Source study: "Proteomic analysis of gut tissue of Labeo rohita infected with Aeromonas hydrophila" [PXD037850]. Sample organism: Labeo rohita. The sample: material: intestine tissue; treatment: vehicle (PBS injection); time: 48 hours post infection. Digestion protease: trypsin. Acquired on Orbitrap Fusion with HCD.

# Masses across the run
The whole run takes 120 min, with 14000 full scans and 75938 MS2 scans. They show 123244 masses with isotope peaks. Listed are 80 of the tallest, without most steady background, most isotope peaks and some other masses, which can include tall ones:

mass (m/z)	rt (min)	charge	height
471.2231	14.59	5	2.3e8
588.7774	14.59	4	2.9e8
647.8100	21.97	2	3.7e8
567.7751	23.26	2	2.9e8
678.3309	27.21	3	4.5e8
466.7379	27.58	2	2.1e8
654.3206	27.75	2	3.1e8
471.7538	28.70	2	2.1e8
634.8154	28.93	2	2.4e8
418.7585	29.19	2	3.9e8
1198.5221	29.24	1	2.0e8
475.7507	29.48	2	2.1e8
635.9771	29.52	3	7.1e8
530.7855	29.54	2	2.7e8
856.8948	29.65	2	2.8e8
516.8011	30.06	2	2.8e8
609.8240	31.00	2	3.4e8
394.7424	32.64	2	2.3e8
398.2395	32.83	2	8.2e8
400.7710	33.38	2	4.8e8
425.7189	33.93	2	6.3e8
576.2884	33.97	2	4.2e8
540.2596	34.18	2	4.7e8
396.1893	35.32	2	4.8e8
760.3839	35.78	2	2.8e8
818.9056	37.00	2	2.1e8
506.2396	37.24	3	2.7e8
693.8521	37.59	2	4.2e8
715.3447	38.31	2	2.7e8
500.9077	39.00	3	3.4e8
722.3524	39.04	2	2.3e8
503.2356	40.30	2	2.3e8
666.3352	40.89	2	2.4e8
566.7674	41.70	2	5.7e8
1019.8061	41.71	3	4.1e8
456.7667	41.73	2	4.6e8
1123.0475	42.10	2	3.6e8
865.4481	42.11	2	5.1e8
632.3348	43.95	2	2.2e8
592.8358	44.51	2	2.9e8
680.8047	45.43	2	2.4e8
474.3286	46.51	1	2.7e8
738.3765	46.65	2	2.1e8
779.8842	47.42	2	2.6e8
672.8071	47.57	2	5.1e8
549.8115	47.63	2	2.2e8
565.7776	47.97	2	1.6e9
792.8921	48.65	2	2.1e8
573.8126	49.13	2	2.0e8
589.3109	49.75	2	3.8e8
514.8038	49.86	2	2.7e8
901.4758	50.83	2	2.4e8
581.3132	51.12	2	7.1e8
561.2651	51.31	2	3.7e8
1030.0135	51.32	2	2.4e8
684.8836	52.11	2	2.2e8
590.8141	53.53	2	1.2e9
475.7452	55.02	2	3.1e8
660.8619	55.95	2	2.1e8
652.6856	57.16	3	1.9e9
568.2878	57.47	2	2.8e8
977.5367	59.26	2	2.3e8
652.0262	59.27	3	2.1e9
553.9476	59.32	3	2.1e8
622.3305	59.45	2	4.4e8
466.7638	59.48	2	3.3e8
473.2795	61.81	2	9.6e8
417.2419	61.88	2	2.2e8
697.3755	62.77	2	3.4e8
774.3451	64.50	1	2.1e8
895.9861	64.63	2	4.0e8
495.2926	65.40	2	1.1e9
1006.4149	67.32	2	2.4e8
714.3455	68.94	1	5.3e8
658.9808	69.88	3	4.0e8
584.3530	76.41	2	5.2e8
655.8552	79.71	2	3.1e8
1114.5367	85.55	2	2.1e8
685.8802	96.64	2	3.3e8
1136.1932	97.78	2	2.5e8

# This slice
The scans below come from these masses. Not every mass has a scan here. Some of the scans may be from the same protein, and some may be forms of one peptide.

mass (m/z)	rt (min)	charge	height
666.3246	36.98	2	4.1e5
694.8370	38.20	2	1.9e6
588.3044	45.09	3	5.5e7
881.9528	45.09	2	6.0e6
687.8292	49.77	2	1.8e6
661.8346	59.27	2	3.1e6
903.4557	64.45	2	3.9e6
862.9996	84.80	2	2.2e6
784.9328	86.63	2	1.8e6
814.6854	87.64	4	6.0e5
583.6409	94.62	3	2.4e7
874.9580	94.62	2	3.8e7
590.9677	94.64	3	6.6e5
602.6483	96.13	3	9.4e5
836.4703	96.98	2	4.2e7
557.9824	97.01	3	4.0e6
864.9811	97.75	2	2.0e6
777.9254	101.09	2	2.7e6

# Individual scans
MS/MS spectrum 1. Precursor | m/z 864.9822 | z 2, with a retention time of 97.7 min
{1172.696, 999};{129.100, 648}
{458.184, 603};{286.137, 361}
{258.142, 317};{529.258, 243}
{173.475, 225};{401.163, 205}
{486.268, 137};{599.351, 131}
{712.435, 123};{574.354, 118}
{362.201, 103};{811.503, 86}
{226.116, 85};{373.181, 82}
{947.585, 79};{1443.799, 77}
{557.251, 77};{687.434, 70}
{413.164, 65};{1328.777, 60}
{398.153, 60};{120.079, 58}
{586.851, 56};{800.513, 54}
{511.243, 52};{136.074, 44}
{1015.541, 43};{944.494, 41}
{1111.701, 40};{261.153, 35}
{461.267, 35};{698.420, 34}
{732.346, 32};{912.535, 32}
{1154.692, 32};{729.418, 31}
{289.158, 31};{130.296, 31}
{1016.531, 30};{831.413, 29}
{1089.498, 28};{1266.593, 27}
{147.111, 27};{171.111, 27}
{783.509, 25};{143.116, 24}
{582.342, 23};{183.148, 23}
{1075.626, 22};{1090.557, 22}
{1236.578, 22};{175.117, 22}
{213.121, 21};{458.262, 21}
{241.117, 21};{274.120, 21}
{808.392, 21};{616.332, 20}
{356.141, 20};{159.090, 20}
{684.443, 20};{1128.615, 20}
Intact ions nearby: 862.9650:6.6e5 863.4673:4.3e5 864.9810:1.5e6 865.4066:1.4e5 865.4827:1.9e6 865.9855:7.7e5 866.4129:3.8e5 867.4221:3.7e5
Likeliest peptide: [+57.0215]-VEDGVPQFLILVTGGK
Confidence: leaning, 70%
Other contenders: none found
Peak labels: {"1172.696": "y11", "129.100": "a1", "458.184": "b4", "286.137": "b2", "258.142": "a2", "529.258": "a5", "401.163": "b3", "486.268": "PQFL internal", "599.351": "PQFLI internal", "712.435": "PQFLIL internal", "574.354": "y6", "362.201": "y4", "226.116": "PQ internal", "373.181": "PQF internal", "947.585": "y9", "1443.799": "y14", "557.251": "b5", "687.434": "y7", "1328.777": "y13", "120.079": "Imm-F", "586.851": "y11^2", "800.513": "y8", "261.153": "y3", "461.267": "y5", "1154.692": "y11-H2O", "147.111": "y1"}

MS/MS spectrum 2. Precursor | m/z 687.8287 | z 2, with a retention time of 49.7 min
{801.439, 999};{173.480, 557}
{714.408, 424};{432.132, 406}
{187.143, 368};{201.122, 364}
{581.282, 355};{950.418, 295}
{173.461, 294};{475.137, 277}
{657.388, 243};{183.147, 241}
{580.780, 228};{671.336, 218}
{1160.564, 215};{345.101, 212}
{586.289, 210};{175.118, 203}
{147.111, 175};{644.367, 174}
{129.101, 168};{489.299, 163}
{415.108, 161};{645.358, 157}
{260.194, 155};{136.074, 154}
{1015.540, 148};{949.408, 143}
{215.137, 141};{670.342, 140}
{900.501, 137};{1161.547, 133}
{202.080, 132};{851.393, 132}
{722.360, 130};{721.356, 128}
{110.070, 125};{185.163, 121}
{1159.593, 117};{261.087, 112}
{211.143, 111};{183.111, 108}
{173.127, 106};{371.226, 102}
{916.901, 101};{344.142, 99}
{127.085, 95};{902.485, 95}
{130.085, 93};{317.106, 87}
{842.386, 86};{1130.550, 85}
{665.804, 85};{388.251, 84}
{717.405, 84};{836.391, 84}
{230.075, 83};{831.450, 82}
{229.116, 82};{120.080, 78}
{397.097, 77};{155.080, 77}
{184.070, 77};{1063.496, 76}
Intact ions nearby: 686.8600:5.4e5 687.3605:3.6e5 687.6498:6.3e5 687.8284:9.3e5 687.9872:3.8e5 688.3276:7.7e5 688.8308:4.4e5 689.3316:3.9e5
Likeliest peptide: [+43.0058]-SNDDVSGPATQLK
Confidence: tentative, 40%
Other contenders: none found
Peak labels: {"801.439": "y8", "714.408": "y7", "475.137": "b4", "657.388": "y6", "345.101": "NDD internal", "147.111": "y1", "129.101": "y1-H2O", "489.299": "y4", "260.194": "y2", "1015.540": "y10", "900.501": "y9", "371.226": "y3-NH3", "130.085": "y1-NH3", "1130.550": "y11", "388.251": "y3"}

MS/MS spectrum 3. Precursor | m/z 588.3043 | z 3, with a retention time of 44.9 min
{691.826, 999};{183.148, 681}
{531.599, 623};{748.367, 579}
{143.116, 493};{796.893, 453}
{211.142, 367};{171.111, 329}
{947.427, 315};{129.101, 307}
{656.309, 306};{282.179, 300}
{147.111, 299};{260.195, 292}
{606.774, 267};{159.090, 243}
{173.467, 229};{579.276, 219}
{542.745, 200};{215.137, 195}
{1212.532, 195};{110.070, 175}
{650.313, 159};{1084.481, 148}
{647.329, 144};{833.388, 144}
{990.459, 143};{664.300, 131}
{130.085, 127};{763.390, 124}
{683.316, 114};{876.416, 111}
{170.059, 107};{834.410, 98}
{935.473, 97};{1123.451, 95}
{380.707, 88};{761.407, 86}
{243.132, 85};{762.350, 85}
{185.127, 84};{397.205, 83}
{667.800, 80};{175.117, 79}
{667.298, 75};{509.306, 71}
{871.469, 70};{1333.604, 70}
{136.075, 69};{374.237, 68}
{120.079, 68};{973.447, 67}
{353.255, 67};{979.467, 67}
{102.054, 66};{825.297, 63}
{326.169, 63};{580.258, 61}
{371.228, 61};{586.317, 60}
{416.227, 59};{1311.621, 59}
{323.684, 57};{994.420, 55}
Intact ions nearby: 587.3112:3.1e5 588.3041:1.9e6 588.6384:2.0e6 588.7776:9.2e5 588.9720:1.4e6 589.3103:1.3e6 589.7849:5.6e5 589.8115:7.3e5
Likeliest peptide: VAPLAVGAHNADEEELK
Confidence: confident, 99%
Other contenders: none found
Peak labels: {"691.826": "y13^2", "183.148": "PL-CO internal", "531.599": "y15^3", "748.367": "y14^2", "143.116": "a2", "796.893": "y15^2", "211.142": "PL internal", "171.111": "b2", "947.427": "y8", "129.101": "y1-H2O", "656.309": "y12^2", "282.179": "APL internal", "147.111": "y1", "260.195": "y2", "606.774": "y11^2", "542.745": "y9^2", "215.137": "EL-CO internal", "1212.532": "y11", "110.070": "Imm-H", "1084.481": "y9", "833.388": "y7", "130.085": "y1-NH3", "683.316": "y13-NH3^2", "243.132": "EL internal", "762.350": "y6", "185.127": "LA internal", "509.306": "PLAVGA internal", "102.054": "Imm-E", "371.228": "y3-H2O", "1311.621": "y12"}

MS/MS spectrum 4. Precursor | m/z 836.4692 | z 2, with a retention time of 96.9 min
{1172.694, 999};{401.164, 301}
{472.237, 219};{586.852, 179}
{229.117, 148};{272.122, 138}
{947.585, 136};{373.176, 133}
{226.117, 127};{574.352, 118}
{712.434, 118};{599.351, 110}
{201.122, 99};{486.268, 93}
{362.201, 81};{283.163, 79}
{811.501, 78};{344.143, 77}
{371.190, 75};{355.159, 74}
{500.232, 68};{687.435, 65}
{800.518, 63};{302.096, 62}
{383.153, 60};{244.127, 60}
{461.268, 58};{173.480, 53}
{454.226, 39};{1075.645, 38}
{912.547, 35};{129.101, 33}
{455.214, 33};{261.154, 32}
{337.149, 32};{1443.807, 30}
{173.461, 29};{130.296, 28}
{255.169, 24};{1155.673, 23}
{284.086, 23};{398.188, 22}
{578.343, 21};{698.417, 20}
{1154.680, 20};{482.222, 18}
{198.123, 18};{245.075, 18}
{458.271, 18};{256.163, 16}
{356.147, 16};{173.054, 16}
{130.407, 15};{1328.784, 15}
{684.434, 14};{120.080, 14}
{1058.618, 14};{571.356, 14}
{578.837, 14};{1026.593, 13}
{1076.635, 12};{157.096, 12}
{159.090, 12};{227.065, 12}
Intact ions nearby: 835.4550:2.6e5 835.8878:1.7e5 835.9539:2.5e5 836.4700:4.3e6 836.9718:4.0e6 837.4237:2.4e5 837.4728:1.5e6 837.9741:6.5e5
Likeliest peptide: VEDGVPQFLILVTGGK
Confidence: confident, 99%
Other contenders: none found
Peak labels: {"1172.694": "y11", "401.164": "b4", "472.237": "a5", "586.852": "y11^2", "229.117": "b2", "272.122": "DGV internal", "947.585": "y9", "226.117": "PQ internal", "574.352": "y6", "712.434": "PQFLIL internal", "599.351": "PQFLI internal", "201.122": "a2", "486.268": "PQFL internal", "362.201": "y4", "344.143": "b3", "500.232": "b5", "687.435": "y7", "800.518": "y8", "302.096": "EDG internal", "383.153": "b4-H2O", "244.127": "y3-NH3", "461.268": "y5", "1075.645": "y10", "129.101": "y1-H2O", "261.154": "y3", "1443.807": "y14", "1155.673": "y11-NH3", "284.086": "EDG-H2O internal", "578.343": "y11-NH3^2", "1154.680": "y11-H2O", "482.222": "b5-H2O", "198.123": "PQ-CO internal", "245.075": "ED internal", "173.054": "DG internal", "1328.784": "y13", "120.080": "Imm-F", "1058.618": "y10-NH3", "157.096": "GV internal", "227.065": "ED-H2O internal"}

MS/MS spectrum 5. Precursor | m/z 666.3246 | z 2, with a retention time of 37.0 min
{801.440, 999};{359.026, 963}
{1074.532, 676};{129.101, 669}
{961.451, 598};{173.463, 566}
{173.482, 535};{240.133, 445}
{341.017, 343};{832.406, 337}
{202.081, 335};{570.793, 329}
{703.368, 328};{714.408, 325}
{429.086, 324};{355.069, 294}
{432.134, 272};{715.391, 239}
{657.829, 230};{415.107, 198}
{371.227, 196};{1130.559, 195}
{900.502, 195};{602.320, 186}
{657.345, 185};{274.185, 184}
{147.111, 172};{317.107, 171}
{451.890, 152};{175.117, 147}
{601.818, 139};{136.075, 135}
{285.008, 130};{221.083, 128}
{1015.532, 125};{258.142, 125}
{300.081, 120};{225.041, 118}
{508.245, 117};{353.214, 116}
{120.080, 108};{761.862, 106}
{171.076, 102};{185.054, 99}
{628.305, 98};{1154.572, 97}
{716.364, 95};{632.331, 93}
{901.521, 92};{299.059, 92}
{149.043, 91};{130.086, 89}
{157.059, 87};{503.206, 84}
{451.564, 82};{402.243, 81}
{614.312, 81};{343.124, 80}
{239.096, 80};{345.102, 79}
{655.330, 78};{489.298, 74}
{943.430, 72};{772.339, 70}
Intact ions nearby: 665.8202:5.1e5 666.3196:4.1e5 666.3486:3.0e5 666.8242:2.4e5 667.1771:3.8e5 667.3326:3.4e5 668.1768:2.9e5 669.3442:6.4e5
Likeliest peptide: SNDDVSGPATQLK
Confidence: confident, 99%
Other contenders: none found
Peak labels: {"801.440": "y8", "129.101": "y1-H2O", "202.081": "b2", "714.408": "y7", "432.134": "b4", "415.107": "b4-NH3", "371.227": "y3-NH3", "1130.559": "y11", "900.502": "y9", "147.111": "y1", "317.107": "b3", "1015.532": "y10", "300.081": "b3-NH3", "185.054": "b2-NH3", "130.086": "y1-NH3", "345.102": "NDD internal", "489.298": "y4"}
Probable co-eluting peptide: EKLEETAENLR, charge 2, m/z 666.34; its peaks: y1 175.117, b2 258.142, y3 402.243, y5 602.320, y6 703.368, y7 832.406, y8 961.451, y9 1074.532

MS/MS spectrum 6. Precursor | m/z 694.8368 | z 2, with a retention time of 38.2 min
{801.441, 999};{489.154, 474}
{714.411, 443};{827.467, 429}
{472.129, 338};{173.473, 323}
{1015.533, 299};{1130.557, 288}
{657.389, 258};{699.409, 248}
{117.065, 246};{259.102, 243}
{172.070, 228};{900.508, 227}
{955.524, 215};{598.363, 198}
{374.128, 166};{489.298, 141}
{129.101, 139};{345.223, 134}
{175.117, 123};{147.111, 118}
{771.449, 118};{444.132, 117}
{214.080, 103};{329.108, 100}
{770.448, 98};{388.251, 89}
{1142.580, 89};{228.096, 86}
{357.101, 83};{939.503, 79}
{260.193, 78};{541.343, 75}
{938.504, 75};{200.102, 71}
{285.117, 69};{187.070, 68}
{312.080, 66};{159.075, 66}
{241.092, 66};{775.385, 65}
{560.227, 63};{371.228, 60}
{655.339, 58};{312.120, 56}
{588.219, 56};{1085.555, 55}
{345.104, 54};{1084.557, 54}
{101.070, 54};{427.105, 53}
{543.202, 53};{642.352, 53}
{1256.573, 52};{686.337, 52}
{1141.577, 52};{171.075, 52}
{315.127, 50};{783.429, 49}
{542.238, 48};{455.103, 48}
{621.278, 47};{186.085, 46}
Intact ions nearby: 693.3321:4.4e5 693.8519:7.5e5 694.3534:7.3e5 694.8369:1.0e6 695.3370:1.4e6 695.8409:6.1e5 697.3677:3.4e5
Compared with scan 5, the neutral mass is about 57.02 Da heavier. Recurring here: that scan's y1, y4, y7, y8, y9, y10 and y11. Moved by the same mass: scan 5's b2 to 259.102, b3 to 374.128, b4 to 489.154.
Likeliest peptide: [+57.0215]-SNDDVSGPATQLK
Confidence: leaning, 70%
Other contenders: none found
Peak labels: {"801.441": "y8", "489.154": "b4", "714.411": "y7", "472.129": "b4-NH3", "1015.533": "y10", "1130.557": "y11", "657.389": "y6", "117.065": "a1", "259.102": "b2", "900.508": "y9", "374.128": "b3", "489.298": "y4", "129.101": "y1-H2O", "147.111": "y1", "388.251": "y3", "357.101": "b3-NH3", "260.193": "y2", "241.092": "b2-H2O", "560.227": "a5", "371.228": "y3-NH3", "588.219": "b5", "101.070": "Imm-Q", "783.429": "y8-H2O"}

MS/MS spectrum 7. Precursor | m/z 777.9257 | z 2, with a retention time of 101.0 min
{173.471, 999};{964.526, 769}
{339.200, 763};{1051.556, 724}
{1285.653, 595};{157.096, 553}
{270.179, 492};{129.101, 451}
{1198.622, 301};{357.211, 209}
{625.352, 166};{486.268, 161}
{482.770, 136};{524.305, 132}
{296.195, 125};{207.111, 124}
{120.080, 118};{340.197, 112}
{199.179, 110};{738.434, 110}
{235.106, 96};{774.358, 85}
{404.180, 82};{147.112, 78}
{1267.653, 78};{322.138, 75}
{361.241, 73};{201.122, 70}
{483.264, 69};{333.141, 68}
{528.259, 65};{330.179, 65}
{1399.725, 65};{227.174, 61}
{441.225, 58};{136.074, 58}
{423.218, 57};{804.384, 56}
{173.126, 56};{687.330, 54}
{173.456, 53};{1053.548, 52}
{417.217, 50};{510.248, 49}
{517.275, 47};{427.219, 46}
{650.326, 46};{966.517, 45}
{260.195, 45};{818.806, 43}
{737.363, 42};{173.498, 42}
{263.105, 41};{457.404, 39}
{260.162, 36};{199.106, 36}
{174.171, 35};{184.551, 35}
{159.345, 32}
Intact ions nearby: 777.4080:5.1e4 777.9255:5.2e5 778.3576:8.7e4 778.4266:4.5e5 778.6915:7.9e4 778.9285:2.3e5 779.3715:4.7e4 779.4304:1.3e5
Likeliest peptide: [+43.0058]-LISFSPELTYTIK
Confidence: fairly confident, 85%
Other contenders: none found
Peak labels: {"964.526": "y8", "339.200": "b3-H2O", "1051.556": "y9", "1285.653": "y11", "157.096": "b1", "270.179": "b2", "129.101": "a1", "1198.622": "y10", "357.211": "b3", "625.352": "y5", "486.268": "b4-H2O", "482.770": "y8^2", "524.305": "y4", "207.111": "SF-CO internal", "120.080": "Imm-F", "738.434": "y6", "235.106": "SF internal", "147.112": "y1", "1267.653": "y11-H2O", "322.138": "SFS internal", "361.241": "y3", "201.122": "IS internal", "136.074": "Imm-Y", "173.126": "IS-CO internal", "517.275": "y9-H2O^2", "427.219": "SPEL internal", "260.195": "y2"}

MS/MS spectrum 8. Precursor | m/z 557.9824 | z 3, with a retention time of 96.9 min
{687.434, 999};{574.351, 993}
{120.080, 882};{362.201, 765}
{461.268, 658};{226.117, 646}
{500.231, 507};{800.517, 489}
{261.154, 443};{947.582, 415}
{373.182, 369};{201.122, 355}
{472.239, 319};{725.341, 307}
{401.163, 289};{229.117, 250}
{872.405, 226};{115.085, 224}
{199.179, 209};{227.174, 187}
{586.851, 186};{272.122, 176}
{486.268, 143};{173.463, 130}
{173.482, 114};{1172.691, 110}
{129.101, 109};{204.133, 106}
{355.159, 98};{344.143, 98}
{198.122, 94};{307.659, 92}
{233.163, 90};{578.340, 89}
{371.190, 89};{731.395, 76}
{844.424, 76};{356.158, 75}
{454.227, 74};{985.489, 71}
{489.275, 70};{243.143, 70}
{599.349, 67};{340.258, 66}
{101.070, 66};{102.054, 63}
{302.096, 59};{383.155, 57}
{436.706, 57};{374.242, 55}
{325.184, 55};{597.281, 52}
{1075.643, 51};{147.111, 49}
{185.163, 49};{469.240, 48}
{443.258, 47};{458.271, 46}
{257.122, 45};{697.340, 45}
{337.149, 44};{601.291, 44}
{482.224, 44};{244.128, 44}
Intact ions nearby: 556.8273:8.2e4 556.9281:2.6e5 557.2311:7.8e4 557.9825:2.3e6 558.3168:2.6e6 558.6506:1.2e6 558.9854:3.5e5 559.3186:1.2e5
Same neutral mass as scan 4, at another charge and at about the same time. The peaks in common include that scan's y5, y6, y7, y8, y9, y10, y11 and y11^2.
Likeliest peptide: VEDGVPQFLILVTGGK
Confidence: confident, 99%
Other contenders: none found
Peak labels: {"687.434": "y7", "574.351": "y6", "120.080": "Imm-F", "362.201": "y4", "461.268": "y5", "226.117": "PQ internal", "500.231": "b5", "800.517": "y8", "261.154": "y3", "947.582": "y9", "373.182": "PQF internal", "201.122": "a2", "472.239": "a5", "725.341": "b7", "401.163": "b4", "229.117": "b2", "872.405": "b8", "199.179": "LI-CO internal", "227.174": "LI internal", "586.851": "y11^2", "272.122": "DGV internal", "486.268": "PQFL internal", "1172.691": "y11", "129.101": "y1-H2O", "204.133": "y2", "344.143": "b3", "198.122": "PQ-CO internal", "578.340": "y11-NH3^2", "985.489": "b9", "243.143": "y3-H2O", "599.349": "PQFLI internal", "340.258": "LIL internal", "101.070": "Imm-Q", "102.054": "Imm-E", "302.096": "EDG internal", "383.155": "b4-H2O", "374.242": "FLI internal", "325.184": "VPQ internal", "597.281": "b6", "1075.643": "y10", "147.111": "y1", "443.258": "y5-H2O", "482.224": "b5-H2O", "244.128": "y3-NH3"}

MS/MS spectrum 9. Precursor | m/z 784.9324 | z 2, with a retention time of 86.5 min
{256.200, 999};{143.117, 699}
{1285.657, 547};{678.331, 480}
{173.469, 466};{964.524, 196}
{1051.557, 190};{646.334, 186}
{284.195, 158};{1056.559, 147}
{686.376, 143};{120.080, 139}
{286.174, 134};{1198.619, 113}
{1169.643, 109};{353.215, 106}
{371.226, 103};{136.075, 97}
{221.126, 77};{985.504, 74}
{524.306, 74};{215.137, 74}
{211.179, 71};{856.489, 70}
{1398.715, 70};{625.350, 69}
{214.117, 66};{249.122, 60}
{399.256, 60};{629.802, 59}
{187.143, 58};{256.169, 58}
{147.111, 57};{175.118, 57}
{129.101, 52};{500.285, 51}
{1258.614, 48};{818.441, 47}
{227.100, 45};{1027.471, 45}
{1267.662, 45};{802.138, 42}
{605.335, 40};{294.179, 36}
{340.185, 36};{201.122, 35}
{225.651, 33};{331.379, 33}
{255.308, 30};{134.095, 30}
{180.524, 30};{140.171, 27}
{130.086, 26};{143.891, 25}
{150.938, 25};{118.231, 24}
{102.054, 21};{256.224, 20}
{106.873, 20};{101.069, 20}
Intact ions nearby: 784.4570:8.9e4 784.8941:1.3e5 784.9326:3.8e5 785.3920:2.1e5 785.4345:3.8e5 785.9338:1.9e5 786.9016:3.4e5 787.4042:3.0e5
Against scan 7, this peptide measures about 14.01 Da heavier. The peaks in common include that scan's y1, y4, y5, y8, y9, y10 and y11. Shifted by that mass: scan 7's b2 to 284.195, b3 to 371.226.
Likeliest peptide: [+57.0215]-LISFSPELTYTIK
Confidence: tentative, 60%
Other contenders: none found
Peak labels: {"256.200": "a2", "143.117": "a1", "1285.657": "y11", "964.524": "y8", "1051.557": "y9", "284.195": "b2", "120.080": "Imm-F", "1198.619": "y10", "353.215": "b3-H2O", "371.226": "b3", "136.075": "Imm-Y", "524.306": "y4", "215.137": "LT internal", "625.350": "y5", "187.143": "LT-CO internal", "147.111": "y1", "129.101": "y1-H2O", "500.285": "b4-H2O", "227.100": "PE internal", "1267.662": "y11-H2O", "340.185": "PEL internal", "201.122": "IS internal", "130.086": "y1-NH3", "102.054": "Imm-E"}

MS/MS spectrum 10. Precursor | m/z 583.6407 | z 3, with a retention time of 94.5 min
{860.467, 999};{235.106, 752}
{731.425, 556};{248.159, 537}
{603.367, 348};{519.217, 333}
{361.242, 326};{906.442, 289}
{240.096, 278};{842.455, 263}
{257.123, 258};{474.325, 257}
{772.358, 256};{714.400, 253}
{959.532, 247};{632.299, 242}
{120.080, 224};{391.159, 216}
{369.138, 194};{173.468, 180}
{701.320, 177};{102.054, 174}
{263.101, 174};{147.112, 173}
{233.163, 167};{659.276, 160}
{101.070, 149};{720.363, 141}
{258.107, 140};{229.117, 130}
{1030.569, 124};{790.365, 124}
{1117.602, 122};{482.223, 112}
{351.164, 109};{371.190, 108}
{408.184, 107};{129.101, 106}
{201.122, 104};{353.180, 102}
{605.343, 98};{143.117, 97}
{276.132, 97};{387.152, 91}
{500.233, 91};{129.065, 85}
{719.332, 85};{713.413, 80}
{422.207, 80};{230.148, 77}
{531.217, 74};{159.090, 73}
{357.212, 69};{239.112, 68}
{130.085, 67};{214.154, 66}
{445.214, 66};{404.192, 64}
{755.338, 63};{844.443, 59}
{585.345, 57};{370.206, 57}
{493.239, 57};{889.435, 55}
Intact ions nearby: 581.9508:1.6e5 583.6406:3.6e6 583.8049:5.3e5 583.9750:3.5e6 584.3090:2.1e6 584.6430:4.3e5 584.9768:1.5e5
Likeliest peptide: DFQQLSAVEQELLTK
Confidence: confident, 99%
Other contenders: none found
Peak labels: {"860.467": "y7", "235.106": "a2", "731.425": "y6", "248.159": "y2", "603.367": "y5", "519.217": "b4", "361.242": "y3", "240.096": "EQ-H2O internal", "842.455": "y7-H2O", "257.123": "QQ internal", "474.325": "y4", "772.358": "b7-H2O", "714.400": "y6-NH3", "959.532": "y8", "632.299": "b5", "120.080": "Imm-F", "391.159": "b3", "701.320": "b6-H2O", "102.054": "Imm-E", "263.101": "b2", "147.112": "y1", "101.070": "Imm-Q", "258.107": "EQ internal", "229.117": "VE internal", "1030.569": "y9", "790.365": "b7", "1117.602": "y10", "371.190": "QEL internal", "129.101": "y1-H2O", "201.122": "LS internal", "353.180": "QEL-H2O internal", "276.132": "FQ internal", "500.233": "EQEL internal", "719.332": "b6", "713.413": "y6-H2O", "230.148": "y2-H2O", "357.212": "y6-H2O^2", "130.085": "y1-NH3", "404.192": "FQQ internal", "370.206": "QQL internal", "889.435": "b8"}

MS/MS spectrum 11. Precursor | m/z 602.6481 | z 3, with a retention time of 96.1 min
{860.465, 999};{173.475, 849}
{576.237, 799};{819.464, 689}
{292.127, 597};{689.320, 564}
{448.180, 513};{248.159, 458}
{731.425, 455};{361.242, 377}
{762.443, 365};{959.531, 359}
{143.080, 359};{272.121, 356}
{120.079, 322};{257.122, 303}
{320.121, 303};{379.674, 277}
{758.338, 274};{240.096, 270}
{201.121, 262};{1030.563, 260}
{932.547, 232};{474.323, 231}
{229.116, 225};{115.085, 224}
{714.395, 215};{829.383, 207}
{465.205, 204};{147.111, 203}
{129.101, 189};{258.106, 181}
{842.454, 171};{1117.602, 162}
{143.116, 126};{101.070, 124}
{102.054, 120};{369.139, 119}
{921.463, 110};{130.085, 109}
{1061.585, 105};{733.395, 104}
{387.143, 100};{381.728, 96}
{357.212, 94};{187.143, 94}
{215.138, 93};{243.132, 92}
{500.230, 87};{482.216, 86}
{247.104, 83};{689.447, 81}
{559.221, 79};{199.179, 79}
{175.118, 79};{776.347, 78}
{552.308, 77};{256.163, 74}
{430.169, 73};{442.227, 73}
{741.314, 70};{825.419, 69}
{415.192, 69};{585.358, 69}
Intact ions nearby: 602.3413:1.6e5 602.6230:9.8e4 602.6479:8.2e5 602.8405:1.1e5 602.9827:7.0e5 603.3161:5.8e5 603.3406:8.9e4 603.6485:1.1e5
Relative to scan 10, the neutral mass is about 57.02 Da heavier. The peaks in common include that scan's y2, y3, y4, y6, y7, y8, y9 and y10. Shifted by that mass: scan 10's b2 to 320.121, b3 to 448.180, b4 to 576.237, b5 to 689.320, b6 to 776.347.
Likeliest peptide: [+57.0215]-DFQQLSAVEQELLTK
Confidence: tentative, 55%
Other contenders: D[+57.0215]FQQLSAVEQELLTK (doubtful, 15%)
The fragments leave the site open.
Peak labels for the leading candidate: {"860.465": "y7", "576.237": "b4", "292.127": "a2", "689.320": "b5", "448.180": "b3", "248.159": "y2", "731.425": "y6", "361.242": "y3", "959.531": "y8", "120.079": "Imm-F", "257.122": "QQ internal", "320.121": "b2", "758.338": "b6-H2O", "240.096": "EQ-H2O internal", "201.121": "LS internal", "1030.563": "y9", "474.323": "y4", "229.116": "VE internal", "714.395": "y6-NH3", "829.383": "b7-H2O", "147.111": "y1", "129.101": "y1-H2O", "258.106": "EQ internal", "842.454": "y7-H2O", "1117.602": "y10", "101.070": "Imm-Q", "102.054": "Imm-E", "130.085": "y1-NH3", "357.212": "y6-H2O^2", "187.143": "LT-CO internal", "215.138": "LT internal", "243.132": "EL internal", "500.230": "EQEL internal", "776.347": "b6", "430.169": "b3-H2O", "585.358": "y5-H2O"}

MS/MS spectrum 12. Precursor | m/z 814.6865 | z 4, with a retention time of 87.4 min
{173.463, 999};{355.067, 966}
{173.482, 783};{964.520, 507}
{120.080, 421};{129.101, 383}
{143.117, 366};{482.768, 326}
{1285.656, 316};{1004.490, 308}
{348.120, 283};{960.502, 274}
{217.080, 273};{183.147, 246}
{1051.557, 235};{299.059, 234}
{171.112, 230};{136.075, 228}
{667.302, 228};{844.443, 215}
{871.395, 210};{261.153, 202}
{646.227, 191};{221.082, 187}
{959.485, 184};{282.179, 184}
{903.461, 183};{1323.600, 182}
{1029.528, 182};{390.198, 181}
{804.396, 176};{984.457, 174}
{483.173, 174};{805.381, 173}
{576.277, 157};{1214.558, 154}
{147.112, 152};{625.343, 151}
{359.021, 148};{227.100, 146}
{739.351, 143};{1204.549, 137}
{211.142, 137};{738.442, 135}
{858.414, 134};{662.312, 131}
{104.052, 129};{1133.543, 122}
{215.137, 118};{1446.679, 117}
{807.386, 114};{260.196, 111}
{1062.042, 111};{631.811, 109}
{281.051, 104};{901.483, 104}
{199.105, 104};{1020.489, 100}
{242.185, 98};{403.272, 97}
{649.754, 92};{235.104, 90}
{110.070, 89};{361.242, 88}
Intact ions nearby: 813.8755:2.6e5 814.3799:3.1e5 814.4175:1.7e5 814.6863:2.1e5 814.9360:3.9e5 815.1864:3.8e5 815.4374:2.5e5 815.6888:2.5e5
Compared with scan 3, this peptide measures about 1492.83 Da heavier. Shared peaks include scan 3's b2, y1 and y2.
Likeliest peptide: VAPLAVGAHNADEEELKLISFSPELTYTIK
Confidence: fairly confident, 90%
Other contenders: none found
Peak labels: {"964.520": "y8", "120.080": "Imm-F", "129.101": "y1-H2O", "143.117": "a2", "482.768": "y8^2", "1285.656": "y11", "1051.557": "y9", "171.112": "b2", "136.075": "Imm-Y", "282.179": "APL internal", "1029.528": "b20^2", "147.112": "y1", "625.343": "y5", "738.442": "y6", "260.196": "y2", "1062.042": "y18-NH3^2", "242.185": "y2-H2O", "110.070": "Imm-H", "361.242": "y3"}

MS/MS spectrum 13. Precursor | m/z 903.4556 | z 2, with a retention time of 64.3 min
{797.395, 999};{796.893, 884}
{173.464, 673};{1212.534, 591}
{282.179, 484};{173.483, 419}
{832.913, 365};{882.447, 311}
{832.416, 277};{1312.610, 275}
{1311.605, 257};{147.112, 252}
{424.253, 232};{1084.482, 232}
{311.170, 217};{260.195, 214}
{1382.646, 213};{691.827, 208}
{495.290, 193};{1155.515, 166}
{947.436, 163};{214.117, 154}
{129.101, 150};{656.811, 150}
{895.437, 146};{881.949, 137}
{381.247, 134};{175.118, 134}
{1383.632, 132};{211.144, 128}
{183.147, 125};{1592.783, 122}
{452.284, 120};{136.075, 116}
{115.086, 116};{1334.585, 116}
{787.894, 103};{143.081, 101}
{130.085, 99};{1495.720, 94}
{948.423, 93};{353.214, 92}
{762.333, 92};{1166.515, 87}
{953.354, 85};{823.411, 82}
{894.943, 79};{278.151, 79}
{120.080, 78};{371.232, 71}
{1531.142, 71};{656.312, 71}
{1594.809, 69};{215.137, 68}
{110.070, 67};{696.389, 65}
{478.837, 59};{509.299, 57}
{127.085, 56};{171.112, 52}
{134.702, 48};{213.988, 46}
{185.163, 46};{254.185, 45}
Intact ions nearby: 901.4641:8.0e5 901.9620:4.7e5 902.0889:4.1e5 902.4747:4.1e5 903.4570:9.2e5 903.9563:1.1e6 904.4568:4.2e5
Compared with scan 3, this peptide measures about 43.01 Da heavier. Shared peaks include scan 3's y2, y8, y9, y11, y12, y12^2, y13^2 and y15^2. Moved by the same mass: that scan's b2 to 214.117.
Likeliest peptide: [+43.0058]-VAPLAVGAHNADEEELK
Confidence: fairly confident, 85%
Other contenders: none found
Peak labels: {"797.395": "y15^2 M+1", "796.893": "y15^2", "1212.534": "y11", "282.179": "APL internal", "832.913": "y16^2 M+1", "832.416": "y16^2", "1312.610": "y12 M+1", "1311.605": "y12", "147.112": "y1", "424.253": "b4", "1084.482": "y9", "311.170": "b3", "260.195": "y2", "1382.646": "y13", "691.827": "y13^2", "495.290": "b5", "1155.515": "y10", "947.436": "y8", "214.117": "b2", "129.101": "y1-H2O", "895.437": "precursor-NH3^2 M+1", "381.247": "PLAV internal", "211.144": "PL internal", "183.147": "PL-CO internal", "1592.783": "y15", "115.086": "a1", "787.894": "y15-H2O^2", "143.081": "b1", "130.085": "y1-NH3", "1495.720": "y14", "353.214": "APLA internal", "823.411": "y16-H2O^2", "894.943": "precursor-NH3^2", "371.232": "y3-H2O", "656.312": "y12^2", "110.070": "Imm-H", "171.112": "AV internal"}

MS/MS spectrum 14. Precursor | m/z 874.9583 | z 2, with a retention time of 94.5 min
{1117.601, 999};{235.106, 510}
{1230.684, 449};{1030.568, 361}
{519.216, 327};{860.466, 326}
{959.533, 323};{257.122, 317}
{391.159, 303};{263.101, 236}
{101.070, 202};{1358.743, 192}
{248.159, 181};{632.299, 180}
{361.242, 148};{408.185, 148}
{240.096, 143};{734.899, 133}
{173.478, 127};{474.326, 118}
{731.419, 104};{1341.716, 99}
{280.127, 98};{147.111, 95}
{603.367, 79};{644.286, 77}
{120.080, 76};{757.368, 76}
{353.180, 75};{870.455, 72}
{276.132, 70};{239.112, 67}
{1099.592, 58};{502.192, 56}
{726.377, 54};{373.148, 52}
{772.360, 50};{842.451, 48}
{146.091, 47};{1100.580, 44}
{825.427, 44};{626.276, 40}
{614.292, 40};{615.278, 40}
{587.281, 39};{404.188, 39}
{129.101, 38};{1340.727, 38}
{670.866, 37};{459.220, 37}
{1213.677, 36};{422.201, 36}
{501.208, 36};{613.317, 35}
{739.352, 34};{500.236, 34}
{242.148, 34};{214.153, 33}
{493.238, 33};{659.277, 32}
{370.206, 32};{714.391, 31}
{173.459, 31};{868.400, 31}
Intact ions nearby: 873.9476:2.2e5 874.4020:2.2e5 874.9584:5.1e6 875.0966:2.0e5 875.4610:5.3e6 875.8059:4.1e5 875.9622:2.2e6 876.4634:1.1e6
The same neutral mass as scan 10, at another charge and at about the same time. The peaks in common include that scan's y3, y4, y5, y6, y7, y8, y9 and y10.
Likeliest peptide: DFQQLSAVEQELLTK
Confidence: confident, 99%
Other contenders: none found
Peak labels: {"1117.601": "y10", "235.106": "a2", "1230.684": "y11", "1030.568": "y9", "519.216": "b4", "860.466": "y7", "959.533": "y8", "257.122": "QQ internal", "391.159": "b3", "263.101": "b2", "101.070": "Imm-Q", "1358.743": "y12", "248.159": "y2", "632.299": "b5", "361.242": "y3", "734.899": "y13-H2O^2", "474.326": "y4", "731.419": "y6", "1341.716": "y12-NH3", "147.111": "y1", "603.367": "y5", "120.080": "Imm-F", "276.132": "FQ internal", "1099.592": "y10-H2O", "502.192": "b4-NH3", "373.148": "b3-H2O", "772.360": "b7-H2O", "842.451": "y7-H2O", "1100.580": "y10-NH3", "614.292": "b5-H2O", "615.278": "b5-NH3", "404.188": "FQQ internal", "129.101": "y1-H2O", "1340.727": "y12-H2O", "670.866": "y12-H2O^2", "501.208": "b4-H2O", "242.148": "QL internal", "214.153": "QL-CO internal", "370.206": "QQL internal"}

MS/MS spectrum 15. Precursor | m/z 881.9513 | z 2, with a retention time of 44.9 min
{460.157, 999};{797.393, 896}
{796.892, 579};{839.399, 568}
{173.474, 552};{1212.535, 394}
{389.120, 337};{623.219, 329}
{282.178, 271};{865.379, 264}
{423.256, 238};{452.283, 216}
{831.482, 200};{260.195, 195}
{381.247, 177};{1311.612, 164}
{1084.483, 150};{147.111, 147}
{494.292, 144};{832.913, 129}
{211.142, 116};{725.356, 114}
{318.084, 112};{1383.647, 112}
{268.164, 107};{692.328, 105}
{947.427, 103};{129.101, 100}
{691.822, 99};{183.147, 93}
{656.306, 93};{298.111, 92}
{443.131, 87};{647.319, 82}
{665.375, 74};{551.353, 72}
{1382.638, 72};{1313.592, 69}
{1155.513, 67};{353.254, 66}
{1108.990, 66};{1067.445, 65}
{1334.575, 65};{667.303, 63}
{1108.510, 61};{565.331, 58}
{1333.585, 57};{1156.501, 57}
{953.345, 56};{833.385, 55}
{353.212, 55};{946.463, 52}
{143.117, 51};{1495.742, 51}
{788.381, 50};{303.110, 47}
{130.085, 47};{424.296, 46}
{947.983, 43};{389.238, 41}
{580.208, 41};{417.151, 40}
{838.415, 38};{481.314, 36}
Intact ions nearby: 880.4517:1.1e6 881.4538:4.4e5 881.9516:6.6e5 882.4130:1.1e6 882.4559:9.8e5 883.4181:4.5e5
Same neutral mass as scan 3, at another charge and at about the same time. The peaks in common include scan 3's y7, y8, y9, y11, y12, y12^2, y13^2 and y15^2.
Likeliest peptide: VAPLAVGAHNADEEELK
Confidence: confident, 99%
Other contenders: none found
Peak labels: {"797.393": "y15^2 M+1", "796.892": "y15^2", "1212.535": "y11", "282.178": "APL internal", "452.283": "b5", "260.195": "y2", "381.247": "b4", "1311.612": "y12", "1084.483": "y9", "147.111": "y1", "1383.647": "y13 M+1", "268.164": "b3", "692.328": "y13^2 M+1", "947.427": "y8", "129.101": "y1-H2O", "691.822": "y13^2", "656.306": "y12^2", "647.319": "y5", "551.353": "b6", "1382.638": "y13", "1155.513": "y10", "353.254": "a4", "1067.445": "y9-NH3", "833.385": "y7", "143.117": "a2", "1495.742": "y14", "788.381": "y15-NH3^2", "130.085": "y1-NH3", "389.238": "y3"}

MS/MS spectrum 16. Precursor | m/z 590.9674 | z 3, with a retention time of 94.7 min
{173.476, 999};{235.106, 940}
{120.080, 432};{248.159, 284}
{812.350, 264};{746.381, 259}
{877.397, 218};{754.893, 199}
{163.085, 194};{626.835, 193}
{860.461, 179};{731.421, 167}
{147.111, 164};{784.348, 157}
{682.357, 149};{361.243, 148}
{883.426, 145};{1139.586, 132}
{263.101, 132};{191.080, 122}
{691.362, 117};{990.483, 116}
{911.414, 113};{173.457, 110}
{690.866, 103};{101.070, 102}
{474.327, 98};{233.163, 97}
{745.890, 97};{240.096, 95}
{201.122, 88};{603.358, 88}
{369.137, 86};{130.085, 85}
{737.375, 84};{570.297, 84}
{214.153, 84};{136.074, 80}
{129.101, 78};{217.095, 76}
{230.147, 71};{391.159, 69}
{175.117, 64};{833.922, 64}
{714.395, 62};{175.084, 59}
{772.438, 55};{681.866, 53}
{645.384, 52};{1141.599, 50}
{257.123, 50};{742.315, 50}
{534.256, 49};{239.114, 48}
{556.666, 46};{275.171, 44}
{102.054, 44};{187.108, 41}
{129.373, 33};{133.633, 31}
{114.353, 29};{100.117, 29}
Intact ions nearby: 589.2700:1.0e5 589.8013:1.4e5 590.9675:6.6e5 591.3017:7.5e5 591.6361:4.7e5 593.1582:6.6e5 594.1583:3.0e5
Likeliest peptide: unidentified

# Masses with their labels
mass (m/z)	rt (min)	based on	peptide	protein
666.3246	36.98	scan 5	SNDDVSGPATQLK	Collagen alpha-3(VI) chain-like protein (A0A498NB91)
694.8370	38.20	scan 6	[+57.0215]-SNDDVSGPATQLK (uncertain)	Collagen alpha-3(VI) chain-like protein (A0A498NB91), if the peptide is right
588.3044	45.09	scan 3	VAPLAVGAHNADEEELK	Collagen alpha-3(VI) chain-like protein (A0A498NB91)
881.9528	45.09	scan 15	VAPLAVGAHNADEEELK	Collagen alpha-3(VI) chain-like protein (A0A498NB91)
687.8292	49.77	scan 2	[+43.0058]-SNDDVSGPATQLK (only a guess)	Collagen alpha-3(VI) chain-like protein (A0A498NB91), if the peptide is right
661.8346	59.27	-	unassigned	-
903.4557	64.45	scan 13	[+43.0058]-VAPLAVGAHNADEEELK	Collagen alpha-3(VI) chain-like protein (A0A498NB91)
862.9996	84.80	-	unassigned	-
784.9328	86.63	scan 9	[+57.0215]-LISFSPELTYTIK (uncertain)	Collagen alpha-3(VI) chain-like protein (A0A498NB91), if the peptide is right
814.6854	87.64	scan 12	VAPLAVGAHNADEEELKLISFSPELTYTIK	Collagen alpha-3(VI) chain-like protein (A0A498NB91)
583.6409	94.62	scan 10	DFQQLSAVEQELLTK	Collagen alpha-3(VI) chain-like protein (A0A498NB91)
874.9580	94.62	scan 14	DFQQLSAVEQELLTK	Collagen alpha-3(VI) chain-like protein (A0A498NB91)
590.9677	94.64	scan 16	unassigned	-
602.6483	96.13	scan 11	[+57.0215]-DFQQLSAVEQELLTK (uncertain)	Collagen alpha-3(VI) chain-like protein (A0A498NB91), if the peptide is right
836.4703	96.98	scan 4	VEDGVPQFLILVTGGK	Collagen alpha-3(VI) chain-like protein (A0A498NB91)
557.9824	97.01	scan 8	VEDGVPQFLILVTGGK	Collagen alpha-3(VI) chain-like protein (A0A498NB91)
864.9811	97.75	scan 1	[+57.0215]-VEDGVPQFLILVTGGK (uncertain)	Collagen alpha-3(VI) chain-like protein (A0A498NB91), if the peptide is right
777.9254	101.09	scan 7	[+43.0058]-LISFSPELTYTIK	Collagen alpha-3(VI) chain-like protein (A0A498NB91)

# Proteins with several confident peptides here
- Scans 3, 4, 5, 7, 8, 10, 12, 13, 14 and 15: 6 peptides of Collagen alpha-3(VI) chain-like protein (ROHU_018803, A0A498NB91). These scans cover residues 3242-3270 and 3274-3318 of its 4941 residues. Scans 1, 2, 6, 9 and 11 may belong here too.